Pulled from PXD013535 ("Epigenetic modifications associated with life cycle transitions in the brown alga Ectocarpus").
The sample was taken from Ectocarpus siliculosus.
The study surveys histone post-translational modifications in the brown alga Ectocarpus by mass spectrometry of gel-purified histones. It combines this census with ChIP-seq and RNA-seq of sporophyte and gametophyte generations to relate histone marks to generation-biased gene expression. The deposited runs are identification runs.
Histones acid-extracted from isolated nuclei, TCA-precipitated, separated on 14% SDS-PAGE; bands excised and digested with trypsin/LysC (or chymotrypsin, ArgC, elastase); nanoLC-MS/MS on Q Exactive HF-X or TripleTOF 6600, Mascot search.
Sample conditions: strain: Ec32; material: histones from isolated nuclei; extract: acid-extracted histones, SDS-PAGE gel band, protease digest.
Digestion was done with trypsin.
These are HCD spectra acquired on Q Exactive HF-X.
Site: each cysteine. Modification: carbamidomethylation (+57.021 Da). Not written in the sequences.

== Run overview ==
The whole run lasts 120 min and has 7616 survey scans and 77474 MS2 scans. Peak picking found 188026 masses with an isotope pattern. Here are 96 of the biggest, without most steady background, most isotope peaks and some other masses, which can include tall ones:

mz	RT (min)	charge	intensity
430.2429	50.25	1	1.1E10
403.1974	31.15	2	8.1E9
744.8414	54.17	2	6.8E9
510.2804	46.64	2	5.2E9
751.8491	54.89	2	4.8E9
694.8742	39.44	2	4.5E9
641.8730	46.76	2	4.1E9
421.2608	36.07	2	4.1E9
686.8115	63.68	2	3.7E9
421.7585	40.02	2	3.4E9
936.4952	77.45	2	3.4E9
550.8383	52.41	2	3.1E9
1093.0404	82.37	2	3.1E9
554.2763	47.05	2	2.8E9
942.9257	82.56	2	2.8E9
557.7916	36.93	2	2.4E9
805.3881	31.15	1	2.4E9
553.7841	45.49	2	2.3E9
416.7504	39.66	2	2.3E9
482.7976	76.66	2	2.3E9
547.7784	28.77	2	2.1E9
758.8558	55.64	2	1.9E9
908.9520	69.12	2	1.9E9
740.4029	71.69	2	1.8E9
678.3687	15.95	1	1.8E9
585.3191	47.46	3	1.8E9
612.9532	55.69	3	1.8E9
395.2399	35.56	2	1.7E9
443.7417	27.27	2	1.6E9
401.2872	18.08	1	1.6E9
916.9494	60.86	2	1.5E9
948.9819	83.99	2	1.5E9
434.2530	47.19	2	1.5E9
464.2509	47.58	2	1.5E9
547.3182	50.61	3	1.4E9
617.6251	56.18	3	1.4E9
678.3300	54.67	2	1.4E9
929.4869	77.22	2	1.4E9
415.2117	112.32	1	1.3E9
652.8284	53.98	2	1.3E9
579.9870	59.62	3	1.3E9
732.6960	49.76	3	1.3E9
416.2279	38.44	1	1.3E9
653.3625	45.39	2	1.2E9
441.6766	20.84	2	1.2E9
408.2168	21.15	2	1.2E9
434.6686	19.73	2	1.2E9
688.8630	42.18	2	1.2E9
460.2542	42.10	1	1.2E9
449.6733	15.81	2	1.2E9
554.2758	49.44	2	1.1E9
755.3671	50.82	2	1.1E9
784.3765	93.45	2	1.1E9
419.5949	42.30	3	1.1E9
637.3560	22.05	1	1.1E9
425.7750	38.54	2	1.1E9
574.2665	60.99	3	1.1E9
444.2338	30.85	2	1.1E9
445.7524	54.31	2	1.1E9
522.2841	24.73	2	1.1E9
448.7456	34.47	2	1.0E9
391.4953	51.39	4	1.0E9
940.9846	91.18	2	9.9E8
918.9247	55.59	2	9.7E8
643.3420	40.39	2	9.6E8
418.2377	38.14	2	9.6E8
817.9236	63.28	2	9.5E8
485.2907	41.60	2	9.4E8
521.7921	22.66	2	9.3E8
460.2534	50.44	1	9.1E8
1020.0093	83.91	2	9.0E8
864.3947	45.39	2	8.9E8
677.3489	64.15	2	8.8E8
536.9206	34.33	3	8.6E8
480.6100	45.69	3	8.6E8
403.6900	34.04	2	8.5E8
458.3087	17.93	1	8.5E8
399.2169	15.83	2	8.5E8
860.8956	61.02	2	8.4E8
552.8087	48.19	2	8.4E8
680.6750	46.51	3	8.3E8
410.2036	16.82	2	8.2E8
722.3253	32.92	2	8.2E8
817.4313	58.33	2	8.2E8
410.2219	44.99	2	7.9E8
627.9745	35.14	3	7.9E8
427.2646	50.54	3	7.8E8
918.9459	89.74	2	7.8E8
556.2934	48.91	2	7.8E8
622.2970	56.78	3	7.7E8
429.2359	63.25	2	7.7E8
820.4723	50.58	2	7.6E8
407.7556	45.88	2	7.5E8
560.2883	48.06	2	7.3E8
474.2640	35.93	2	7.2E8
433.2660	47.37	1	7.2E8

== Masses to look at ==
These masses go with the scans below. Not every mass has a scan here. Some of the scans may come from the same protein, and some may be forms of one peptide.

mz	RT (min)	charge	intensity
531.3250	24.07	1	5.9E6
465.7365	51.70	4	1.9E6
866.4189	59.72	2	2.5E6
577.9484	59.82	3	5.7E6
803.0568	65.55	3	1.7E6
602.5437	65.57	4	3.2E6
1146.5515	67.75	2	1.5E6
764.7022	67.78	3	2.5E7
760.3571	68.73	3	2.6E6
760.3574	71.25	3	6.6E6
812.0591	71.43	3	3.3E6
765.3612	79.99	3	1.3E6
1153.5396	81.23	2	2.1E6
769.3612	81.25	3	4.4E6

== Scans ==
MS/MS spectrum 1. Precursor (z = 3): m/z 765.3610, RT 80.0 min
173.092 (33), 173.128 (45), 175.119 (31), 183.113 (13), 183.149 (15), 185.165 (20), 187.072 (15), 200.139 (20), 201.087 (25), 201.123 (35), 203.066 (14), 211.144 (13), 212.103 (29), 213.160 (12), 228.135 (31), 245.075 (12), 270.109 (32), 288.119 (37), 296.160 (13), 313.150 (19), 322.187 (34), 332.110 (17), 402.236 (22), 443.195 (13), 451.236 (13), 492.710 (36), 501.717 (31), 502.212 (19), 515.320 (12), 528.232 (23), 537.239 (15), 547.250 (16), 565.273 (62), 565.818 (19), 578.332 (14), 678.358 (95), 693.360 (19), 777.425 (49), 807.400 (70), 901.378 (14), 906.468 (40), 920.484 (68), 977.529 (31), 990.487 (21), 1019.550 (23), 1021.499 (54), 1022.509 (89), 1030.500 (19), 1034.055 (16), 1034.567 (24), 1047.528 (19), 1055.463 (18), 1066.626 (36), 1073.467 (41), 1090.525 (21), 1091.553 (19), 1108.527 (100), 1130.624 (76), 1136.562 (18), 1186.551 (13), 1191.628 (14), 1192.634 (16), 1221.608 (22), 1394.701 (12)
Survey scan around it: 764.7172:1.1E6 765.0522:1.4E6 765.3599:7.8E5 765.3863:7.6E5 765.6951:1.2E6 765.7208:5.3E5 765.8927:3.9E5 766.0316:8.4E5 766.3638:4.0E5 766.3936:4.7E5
Candidate: PNTSFSNH[Oxidation]TALSDEVLNEFR [70%]; else anything else [30%]
Peak labels:
1108.527: y9
678.358: y5
565.273: y4
1021.499: y8
777.425: y6
173.128: internal LS-CO
1073.467: b10
906.468: y7
492.710: b9-H2O 2+
201.123: internal LS
322.187: y2
173.092: internal TA
228.135: internal LN
501.717: b9 2+
175.119: y1
212.103: b2
528.232: b10-H2O 2+
1221.608: y10
1090.525: y9-H2O
185.165: internal VL-CO
200.139: internal LN-CO
313.150: b3
1055.463: b10-H2O
332.110: internal SDE
547.250: b5
537.239: b10 2+
901.378: b8
203.066: internal SD
1186.551: b11
183.113: internal LS-H2O
245.075: internal DE
213.160: internal VL

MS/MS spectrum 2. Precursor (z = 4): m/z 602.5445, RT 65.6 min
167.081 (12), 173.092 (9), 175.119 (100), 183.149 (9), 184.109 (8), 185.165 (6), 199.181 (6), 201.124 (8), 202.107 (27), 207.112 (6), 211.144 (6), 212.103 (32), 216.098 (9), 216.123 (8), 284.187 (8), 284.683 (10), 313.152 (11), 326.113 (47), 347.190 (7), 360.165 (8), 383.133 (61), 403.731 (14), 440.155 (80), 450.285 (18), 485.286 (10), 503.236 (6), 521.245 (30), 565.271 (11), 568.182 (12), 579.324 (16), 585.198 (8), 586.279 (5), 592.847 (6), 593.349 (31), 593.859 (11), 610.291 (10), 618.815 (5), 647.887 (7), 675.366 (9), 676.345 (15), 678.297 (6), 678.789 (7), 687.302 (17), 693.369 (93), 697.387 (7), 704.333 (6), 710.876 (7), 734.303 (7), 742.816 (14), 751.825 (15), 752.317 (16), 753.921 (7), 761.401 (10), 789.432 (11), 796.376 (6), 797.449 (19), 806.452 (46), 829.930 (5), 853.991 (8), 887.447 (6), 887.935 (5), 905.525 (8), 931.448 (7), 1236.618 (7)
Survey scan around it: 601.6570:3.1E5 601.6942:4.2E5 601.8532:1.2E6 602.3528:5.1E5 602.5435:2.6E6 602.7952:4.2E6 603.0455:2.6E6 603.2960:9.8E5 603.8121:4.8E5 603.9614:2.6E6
Candidate: PNTSFSN[Deamidated]HTALSDEVLNEFRK [98%]
Peak labels:
693.369: y5
806.452: y6
212.103: b2
450.285: y3
687.302: b13 2+
579.324: y4
751.825: b14 2+
676.345: y5-NH3
403.731: y6 2+
742.816: b14-H2O 2+
789.432: y6-NH3
313.152: b3
761.401: y13 2+
905.525: y7
184.109: a2
1236.618: y10
347.190: y5 2+
678.789: b13-NH3 2+
710.876: y12 2+
678.297: b13-H2O 2+
887.447: y15 2+
829.930: y14 2+
586.279: b11 2+
618.815: y10 2+

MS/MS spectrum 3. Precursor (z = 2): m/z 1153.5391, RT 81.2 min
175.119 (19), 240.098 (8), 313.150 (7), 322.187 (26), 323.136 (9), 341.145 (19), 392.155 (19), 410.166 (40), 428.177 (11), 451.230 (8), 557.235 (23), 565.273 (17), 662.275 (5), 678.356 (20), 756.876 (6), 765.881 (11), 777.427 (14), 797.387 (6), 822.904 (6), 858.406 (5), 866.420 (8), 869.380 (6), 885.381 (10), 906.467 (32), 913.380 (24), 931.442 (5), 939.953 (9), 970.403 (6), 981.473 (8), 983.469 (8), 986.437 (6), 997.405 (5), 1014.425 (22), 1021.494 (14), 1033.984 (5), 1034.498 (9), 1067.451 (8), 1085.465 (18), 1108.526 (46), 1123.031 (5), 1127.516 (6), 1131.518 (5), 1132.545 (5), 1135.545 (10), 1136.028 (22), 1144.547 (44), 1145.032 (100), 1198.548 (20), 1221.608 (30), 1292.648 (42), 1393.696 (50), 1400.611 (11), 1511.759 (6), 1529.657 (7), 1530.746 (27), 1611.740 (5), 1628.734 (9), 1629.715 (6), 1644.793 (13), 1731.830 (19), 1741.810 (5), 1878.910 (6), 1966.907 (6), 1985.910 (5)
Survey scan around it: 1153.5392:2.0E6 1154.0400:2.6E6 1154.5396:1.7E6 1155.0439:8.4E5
Candidate: [Formyl]-PNTSFSNHTALSDEVLNEFR [75%]; else anything else [25%]
Peak labels:
1145.032: p-NH3 2+
1393.696: y12
1108.526: y9
1292.648: y11
410.166: b4-H2O
906.467: y7
1221.608: y10
1530.746: y13
322.187: y2
913.380: b8
557.235: b5-H2O
1014.425: b9
1198.548: b11
678.356: y5
341.145: b3
175.119: y1
1731.830: y15
1085.465: b10
565.273: y4
1021.494: y8
777.427: y6
1644.793: y14
765.881: y13 2+
428.177: b4
1400.611: b13
885.381: a8
939.953: y16 2+
323.136: b3-H2O
1067.451: b10-H2O
240.098: b2
866.420: y15 2+
451.230: y3
983.469: y17 2+
1529.657: b14
313.150: a3
1878.910: y16
756.876: y13-H2O 2+
822.904: y14 2+
986.437: a9
931.442: y16-NH3 2+
997.405: b9-NH3
1741.810: b16
662.275: b6
1033.984: y18 2+

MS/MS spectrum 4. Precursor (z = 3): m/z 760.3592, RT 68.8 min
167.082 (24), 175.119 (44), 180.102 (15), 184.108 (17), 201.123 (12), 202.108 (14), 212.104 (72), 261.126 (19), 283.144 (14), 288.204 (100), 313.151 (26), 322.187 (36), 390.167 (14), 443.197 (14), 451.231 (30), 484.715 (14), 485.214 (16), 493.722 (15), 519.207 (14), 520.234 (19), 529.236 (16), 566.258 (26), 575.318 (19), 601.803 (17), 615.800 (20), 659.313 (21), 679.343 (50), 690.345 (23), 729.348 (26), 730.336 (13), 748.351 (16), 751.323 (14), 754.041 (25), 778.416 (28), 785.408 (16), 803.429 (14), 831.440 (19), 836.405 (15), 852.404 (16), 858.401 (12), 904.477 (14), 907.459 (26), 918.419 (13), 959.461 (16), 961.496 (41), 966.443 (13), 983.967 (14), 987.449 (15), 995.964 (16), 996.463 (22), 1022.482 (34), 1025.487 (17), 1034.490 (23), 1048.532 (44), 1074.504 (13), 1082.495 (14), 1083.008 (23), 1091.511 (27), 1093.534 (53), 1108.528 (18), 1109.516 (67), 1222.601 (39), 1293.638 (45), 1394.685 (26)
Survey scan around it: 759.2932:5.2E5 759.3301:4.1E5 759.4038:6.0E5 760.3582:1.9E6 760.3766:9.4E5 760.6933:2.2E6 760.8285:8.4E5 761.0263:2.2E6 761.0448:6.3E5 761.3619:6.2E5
Relative to scan 2, this peptide measures about 128.09 Da lighter. Recurring here: that scan's b2 and b3. Moved by the same mass: that scan's y3 to 322.187 (y2 here), y4 to 451.231 (y3 here).
Candidate: PNTSFSNHTALSDEVLN[Deamidated]EFR [99%]
Peak labels:
212.104: b2
1109.516: y9
679.343: y5
1293.638: y11
175.119: y1
1222.601: y10
322.187: y2
1022.482: y8
451.231: y3
778.416: y6
1091.511: y19 2+
1394.685: y12
907.459: y7
566.258: y4
313.151: b3
1034.490: y18 2+
520.234: b10-H2O 2+
184.108: a2
1025.487: y18-H2O 2+
485.214: b9-H2O 2+ 13C
529.236: b10 2+
493.722: b9 2+
443.197: b8 2+
484.715: b9-H2O 2+
1082.495: y19-H2O 2+
983.967: y17 2+
201.123: internal LS
858.401: y15-NH3 2+

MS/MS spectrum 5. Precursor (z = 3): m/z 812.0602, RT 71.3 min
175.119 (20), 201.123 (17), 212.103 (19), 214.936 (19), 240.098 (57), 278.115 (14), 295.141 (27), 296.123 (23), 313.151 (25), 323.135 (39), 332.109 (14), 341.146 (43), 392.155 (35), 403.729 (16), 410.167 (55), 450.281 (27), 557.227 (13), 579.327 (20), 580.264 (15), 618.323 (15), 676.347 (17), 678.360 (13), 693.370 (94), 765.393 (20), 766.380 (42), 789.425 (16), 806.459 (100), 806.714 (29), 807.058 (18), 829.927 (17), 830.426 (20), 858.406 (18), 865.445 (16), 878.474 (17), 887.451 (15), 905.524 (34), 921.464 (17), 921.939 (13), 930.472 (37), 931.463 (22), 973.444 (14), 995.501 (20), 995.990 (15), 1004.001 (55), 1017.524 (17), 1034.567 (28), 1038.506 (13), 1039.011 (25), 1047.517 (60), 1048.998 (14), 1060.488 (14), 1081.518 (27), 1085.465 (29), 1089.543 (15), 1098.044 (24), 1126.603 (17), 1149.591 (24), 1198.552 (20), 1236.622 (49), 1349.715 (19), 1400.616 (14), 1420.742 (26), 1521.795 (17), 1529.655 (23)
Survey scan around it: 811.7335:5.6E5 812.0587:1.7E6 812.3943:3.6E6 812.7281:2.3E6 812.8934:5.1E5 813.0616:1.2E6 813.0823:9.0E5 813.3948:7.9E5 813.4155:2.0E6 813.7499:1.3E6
Compared with scan 2, this peptide measures about 27.01 Da heavier. Recurring here: scan 2's y3, y4, y5, y6, y6 2+, y7, y10 and y14 2+.
Candidate: [Formyl]-PNTSFSNHTALSDEVLNEFRK [90%]
Peak labels:
806.459: y6
693.370: y5
1047.517: y18 2+
240.098: b2
410.167: b4-H2O
1004.001: y17 2+
1236.622: y10
341.146: b3
323.135: b3-H2O
930.472: y16 2+
905.524: y7
1085.465: b10
1034.567: y8
450.281: y3
1420.742: y12
313.151: a3
1039.011: y18-NH3 2+
1098.044: y19 2+
1149.591: y9
1529.655: b14
995.501: y17-NH3 2+
579.327: y4
1198.552: b11
830.426: y14 2+ 13C
212.103: a2
1349.715: y11
201.123: internal LS
676.347: y5-NH3
921.464: y16-H2O 2+
829.927: y14 2+
1521.795: y13
789.425: y6-NH3
403.729: y6 2+
1089.543: y19-NH3 2+
1400.616: b13
332.109: internal SDE
1038.506: y18-H2O 2+

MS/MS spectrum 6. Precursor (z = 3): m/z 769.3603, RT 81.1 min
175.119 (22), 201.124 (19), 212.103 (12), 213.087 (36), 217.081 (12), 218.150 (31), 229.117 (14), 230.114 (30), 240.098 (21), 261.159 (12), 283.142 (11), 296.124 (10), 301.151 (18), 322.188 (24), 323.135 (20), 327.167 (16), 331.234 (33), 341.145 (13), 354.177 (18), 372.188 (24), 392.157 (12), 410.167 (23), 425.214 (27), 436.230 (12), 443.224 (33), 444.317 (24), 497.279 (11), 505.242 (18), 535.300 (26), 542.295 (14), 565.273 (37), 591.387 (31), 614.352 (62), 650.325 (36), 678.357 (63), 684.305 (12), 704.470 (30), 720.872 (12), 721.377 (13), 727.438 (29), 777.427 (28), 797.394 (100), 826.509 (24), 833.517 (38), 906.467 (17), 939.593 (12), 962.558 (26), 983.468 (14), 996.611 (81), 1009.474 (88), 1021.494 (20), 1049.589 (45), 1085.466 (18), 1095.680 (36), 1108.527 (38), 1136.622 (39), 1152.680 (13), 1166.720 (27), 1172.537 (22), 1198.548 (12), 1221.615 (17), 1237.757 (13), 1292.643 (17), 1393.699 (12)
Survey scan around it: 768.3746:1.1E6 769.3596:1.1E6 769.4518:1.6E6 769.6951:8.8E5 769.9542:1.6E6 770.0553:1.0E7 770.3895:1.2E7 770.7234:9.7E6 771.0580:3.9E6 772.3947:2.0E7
Against scan 5, the neutral mass is about 128.10 Da lighter. Recurring here: scan 5's b2, b3, b10 and b11. Moved by the same mass: scan 5's y3 to 322.188 (y2 here), y5 to 565.273 (y4 here), y6 to 678.357 (y5 here), y7 to 777.427 (y6 here), y8 to 906.467 (y7 here).
Candidate: [Formyl]-PNTSFSNHTALSDEVLNEFR [85%]; else anything else [15%]
Peak labels:
678.357: y5
1108.527: y9
565.273: y4
777.427: y6
322.188: y2
410.167: b4-H2O
175.119: y1
240.098: b2
1021.494: y8
323.135: b3-H2O
1085.466: b10
1221.615: y10
1292.643: y11
906.467: y7
983.468: y17 2+
341.145: b3
1198.548: b11
1393.699: y12
212.103: a2
283.142: y4 2+

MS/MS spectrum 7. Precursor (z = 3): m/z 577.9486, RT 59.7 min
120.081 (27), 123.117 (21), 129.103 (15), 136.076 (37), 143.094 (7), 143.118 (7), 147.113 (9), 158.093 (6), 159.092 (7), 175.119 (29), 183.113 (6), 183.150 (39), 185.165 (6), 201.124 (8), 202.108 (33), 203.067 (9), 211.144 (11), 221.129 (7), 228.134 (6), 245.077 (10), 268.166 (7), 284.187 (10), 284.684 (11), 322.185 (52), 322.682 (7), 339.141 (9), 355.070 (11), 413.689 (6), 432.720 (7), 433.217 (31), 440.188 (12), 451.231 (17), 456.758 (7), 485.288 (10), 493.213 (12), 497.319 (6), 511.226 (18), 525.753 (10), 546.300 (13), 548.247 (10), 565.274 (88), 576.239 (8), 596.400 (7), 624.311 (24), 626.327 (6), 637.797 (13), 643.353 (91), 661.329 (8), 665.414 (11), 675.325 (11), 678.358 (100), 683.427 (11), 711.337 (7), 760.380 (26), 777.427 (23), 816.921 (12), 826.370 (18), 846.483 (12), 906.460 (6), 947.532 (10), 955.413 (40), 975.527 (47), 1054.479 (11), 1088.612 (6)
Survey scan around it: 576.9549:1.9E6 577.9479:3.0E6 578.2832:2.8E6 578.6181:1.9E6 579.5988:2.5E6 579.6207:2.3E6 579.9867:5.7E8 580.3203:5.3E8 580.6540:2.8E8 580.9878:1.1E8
Against scan 4, the neutral mass is about 547.23 Da lighter. Recurring here: that scan's y1, y2 and y3.
Candidate: SNHTALSDEVLNEFR [99%]
Peak labels:
678.358: y5
565.274: y4
322.185: y2
955.413: b9
433.217: y3-H2O
175.119: y1
120.081: Imm-F
624.311: b6
777.427: y6
511.226: b5
826.370: b8
451.231: y3
440.188: b4
493.213: b5-H2O
1054.479: b10
548.247: y4-NH3
245.077: internal DE
203.067: internal SD
339.141: b3
201.124: internal LS
661.329: y5-NH3
711.337: b7
158.093: y1-NH3
413.689: b8 2+
183.113: internal LS-H2O
228.134: internal LN

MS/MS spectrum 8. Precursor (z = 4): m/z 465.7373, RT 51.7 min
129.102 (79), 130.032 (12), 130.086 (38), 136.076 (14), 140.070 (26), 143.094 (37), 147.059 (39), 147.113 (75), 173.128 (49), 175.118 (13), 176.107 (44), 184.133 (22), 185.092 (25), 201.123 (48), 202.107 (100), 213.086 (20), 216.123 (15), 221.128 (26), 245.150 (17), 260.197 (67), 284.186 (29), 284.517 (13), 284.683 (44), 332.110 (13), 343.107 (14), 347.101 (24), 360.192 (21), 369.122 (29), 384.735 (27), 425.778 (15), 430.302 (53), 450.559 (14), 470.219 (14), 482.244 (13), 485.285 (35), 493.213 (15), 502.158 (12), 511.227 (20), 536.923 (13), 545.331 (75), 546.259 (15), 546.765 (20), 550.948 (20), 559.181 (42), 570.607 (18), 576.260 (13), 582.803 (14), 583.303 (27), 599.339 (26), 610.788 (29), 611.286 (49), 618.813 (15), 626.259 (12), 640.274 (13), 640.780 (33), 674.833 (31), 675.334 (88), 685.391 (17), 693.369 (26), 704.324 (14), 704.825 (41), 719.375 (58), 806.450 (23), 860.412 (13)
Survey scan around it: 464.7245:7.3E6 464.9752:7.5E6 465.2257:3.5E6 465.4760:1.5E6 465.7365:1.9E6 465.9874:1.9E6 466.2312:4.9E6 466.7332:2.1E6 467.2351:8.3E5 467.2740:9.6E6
Against scan 7, the neutral mass is about 128.10 Da heavier. Shared peaks include scan 7's b5. Moved by the same mass: that scan's y4 to 693.369 (y5 here), y5 to 806.450 (y6 here).
Candidate: SNHTALSDEVLNEFRK [80%]; else anything else [20%]
Peak labels:
129.102: y1-H2O
147.113: y1
130.086: y1-NH3
693.369: y5
806.450: y6
511.227: b5
618.813: y10 2+
493.213: b5-H2O

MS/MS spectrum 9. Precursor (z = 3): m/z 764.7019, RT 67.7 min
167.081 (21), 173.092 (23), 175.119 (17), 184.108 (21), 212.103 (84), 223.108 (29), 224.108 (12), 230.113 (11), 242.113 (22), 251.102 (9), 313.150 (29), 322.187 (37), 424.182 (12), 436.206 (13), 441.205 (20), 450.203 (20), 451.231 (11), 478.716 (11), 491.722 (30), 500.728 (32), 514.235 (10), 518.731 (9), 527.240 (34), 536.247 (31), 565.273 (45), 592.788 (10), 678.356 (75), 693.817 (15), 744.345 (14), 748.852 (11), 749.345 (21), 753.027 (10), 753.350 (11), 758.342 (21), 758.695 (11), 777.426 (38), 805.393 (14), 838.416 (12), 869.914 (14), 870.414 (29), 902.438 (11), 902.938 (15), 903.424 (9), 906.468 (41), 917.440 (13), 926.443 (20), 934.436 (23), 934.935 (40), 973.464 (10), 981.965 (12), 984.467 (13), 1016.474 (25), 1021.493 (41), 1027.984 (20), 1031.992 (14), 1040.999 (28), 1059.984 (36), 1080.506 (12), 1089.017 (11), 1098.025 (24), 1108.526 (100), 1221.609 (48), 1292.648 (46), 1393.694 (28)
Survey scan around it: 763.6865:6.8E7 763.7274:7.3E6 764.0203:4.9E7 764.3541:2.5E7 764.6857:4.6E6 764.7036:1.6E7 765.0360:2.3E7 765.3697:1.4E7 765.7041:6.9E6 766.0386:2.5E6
Candidate: none found

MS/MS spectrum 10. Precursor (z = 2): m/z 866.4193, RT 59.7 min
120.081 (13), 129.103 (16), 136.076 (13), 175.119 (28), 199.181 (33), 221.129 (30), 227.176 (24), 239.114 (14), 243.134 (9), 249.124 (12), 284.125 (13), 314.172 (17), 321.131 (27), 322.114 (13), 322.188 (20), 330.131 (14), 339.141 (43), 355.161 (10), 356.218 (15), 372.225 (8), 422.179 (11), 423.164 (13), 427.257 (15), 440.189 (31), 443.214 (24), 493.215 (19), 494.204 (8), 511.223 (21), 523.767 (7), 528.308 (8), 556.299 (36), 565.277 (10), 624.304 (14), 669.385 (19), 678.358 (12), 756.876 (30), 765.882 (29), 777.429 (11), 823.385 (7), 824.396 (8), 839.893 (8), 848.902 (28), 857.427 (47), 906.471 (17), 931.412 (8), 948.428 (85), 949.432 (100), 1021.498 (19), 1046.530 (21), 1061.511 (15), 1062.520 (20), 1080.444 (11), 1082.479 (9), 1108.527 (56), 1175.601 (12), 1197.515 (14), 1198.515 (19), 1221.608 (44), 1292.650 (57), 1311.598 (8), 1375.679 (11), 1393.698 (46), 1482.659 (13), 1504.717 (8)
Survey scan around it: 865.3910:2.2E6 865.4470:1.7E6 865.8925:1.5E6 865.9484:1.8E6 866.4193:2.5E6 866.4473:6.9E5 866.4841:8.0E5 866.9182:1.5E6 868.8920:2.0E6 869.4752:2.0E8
The same neutral mass as scan 7, at another charge and at about the same time. The peaks in common include that scan's b3, b4, b5, y1, y2, y4, y5 and y6.
Candidate: SNHTALSDEVLNEFR [99%]
Peak labels:
1292.650: y11
1108.527: y9
1393.698: y12
1221.608: y10
339.141: b3
440.189: b4
756.876: y13-H2O 2+
765.882: y13 2+
175.119: y1
321.131: b3-H2O
511.223: b5
322.188: y2
493.215: b5-H2O
1021.498: y8
906.471: y7
239.114: internal HT
120.081: Imm-F
322.114: b3-NH3
423.164: b4-NH3
678.358: y5
422.179: b4-H2O
1375.679: y12-H2O
777.429: y6
565.277: y4
494.204: b5-NH3

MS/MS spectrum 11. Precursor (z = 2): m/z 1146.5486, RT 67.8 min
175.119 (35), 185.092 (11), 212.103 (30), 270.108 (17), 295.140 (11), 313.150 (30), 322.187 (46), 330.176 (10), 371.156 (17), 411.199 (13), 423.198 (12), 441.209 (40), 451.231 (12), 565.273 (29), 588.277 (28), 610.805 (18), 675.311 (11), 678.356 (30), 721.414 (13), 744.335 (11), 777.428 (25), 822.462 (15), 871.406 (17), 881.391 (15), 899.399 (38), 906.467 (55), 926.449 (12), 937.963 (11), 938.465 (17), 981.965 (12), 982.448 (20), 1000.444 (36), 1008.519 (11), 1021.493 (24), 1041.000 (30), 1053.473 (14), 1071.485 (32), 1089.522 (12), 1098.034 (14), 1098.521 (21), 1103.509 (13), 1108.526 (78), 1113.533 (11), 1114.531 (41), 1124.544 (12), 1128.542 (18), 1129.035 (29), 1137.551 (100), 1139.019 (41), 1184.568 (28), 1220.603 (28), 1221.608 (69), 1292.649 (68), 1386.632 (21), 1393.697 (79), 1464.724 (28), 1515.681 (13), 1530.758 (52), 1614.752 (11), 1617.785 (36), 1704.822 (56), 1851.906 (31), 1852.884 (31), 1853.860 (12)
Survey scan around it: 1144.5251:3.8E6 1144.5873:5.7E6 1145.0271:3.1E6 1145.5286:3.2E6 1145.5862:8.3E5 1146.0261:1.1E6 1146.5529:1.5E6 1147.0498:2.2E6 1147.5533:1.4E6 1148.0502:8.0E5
Candidate: unknown

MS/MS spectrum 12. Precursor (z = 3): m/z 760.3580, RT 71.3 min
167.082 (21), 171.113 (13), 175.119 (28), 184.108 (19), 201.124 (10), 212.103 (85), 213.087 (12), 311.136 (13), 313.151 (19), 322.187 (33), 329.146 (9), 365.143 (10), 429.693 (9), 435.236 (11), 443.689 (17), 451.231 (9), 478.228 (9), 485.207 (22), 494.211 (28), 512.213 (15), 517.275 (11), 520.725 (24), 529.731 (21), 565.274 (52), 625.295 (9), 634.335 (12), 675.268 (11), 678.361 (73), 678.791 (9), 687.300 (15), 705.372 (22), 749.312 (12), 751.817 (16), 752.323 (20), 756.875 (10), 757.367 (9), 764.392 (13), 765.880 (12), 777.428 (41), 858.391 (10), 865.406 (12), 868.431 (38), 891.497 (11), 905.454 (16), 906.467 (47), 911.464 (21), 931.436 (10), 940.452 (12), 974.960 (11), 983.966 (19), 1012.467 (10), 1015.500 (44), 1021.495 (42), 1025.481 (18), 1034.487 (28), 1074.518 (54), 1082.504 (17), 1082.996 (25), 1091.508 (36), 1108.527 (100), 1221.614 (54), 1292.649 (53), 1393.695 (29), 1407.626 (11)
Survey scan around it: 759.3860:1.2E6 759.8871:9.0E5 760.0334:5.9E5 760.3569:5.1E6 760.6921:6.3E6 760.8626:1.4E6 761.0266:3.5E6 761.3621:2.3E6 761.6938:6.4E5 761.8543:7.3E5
The same precursor as scan 4, but 3 min later. A modification may sit on another residue here, which would move the fragments between the two sites. Recurring here: that scan's b2, b3, y1, y2, y3, y17 2+, y18 2+ and y19 2+.
Candidate: PNTSFSN[Deamidated]HTALSDEVLNEFR [95%]
Peak labels:
1108.527: y9
212.103: b2
678.361: y5
1221.614: y10
1292.649: y11
565.274: y4
906.467: y7
1021.495: y8
777.428: y6
1091.508: y19 2+
322.187: y2
1393.695: y12
175.119: y1
1034.487: y18 2+
494.211: b9 2+
1082.996: y19-NH3 2+
520.725: b10-H2O 2+
485.207: b9-H2O 2+
529.731: b10 2+
752.323: b14 2+ 13C
313.151: b3
184.108: a2
983.966: y17 2+
1025.481: y18-H2O 2+
1082.504: y19-H2O 2+
443.689: b8 2+
751.817: b14 2+
687.300: b13 2+
749.312: b7
765.880: y13 2+
940.452: y16 2+
974.960: y17-H2O 2+
201.124: internal LS
858.391: y15-NH3 2+
756.875: y13-H2O 2+
931.436: y16-H2O 2+
451.231: y3
678.791: b13-NH3 2+
757.367: y13-NH3 2+

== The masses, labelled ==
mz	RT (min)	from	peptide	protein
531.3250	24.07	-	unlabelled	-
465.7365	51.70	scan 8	SNHTALSDEVLNEFRK (uncertain)	Glutamine synthetase (D7FPA6), if the peptide is right
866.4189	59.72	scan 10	SNHTALSDEVLNEFR	Glutamine synthetase (D7FPA6)
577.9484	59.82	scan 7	SNHTALSDEVLNEFR	Glutamine synthetase (D7FPA6)
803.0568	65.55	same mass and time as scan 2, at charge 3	PNTSFSN[Deamidated]HTALSDEVLNEFRK	Glutamine synthetase (D7FPA6)
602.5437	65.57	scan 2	PNTSFSN[Deamidated]HTALSDEVLNEFRK	Glutamine synthetase (D7FPA6)
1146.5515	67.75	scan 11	unlabelled	-
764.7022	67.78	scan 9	unlabelled	-
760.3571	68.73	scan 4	PNTSFSNHTALSDEVLN[Deamidated]EFR	Glutamine synthetase (D7FPA6)
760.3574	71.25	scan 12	PNTSFSN[Deamidated]HTALSDEVLNEFR	Glutamine synthetase (D7FPA6)
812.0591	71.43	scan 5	[Formyl]-PNTSFSNHTALSDEVLNEFRK	Glutamine synthetase (D7FPA6)
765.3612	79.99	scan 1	PNTSFSNH[Oxidation]TALSDEVLNEFR (uncertain)	Glutamine synthetase (D7FPA6), if the peptide is right
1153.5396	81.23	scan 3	[Formyl]-PNTSFSNHTALSDEVLNEFR (uncertain)	Glutamine synthetase (D7FPA6), if the peptide is right
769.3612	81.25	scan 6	[Formyl]-PNTSFSNHTALSDEVLNEFR	Glutamine synthetase (D7FPA6)

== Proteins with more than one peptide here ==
- Scans 2, 4, 5, 6, 7, 10 and 12: 3 peptides of Glutamine synthetase (Esi_0188_0004, D7FPA6). These scans cover residues 2-22 of its 363 residues. Scans 1, 3 and 8 may belong here too.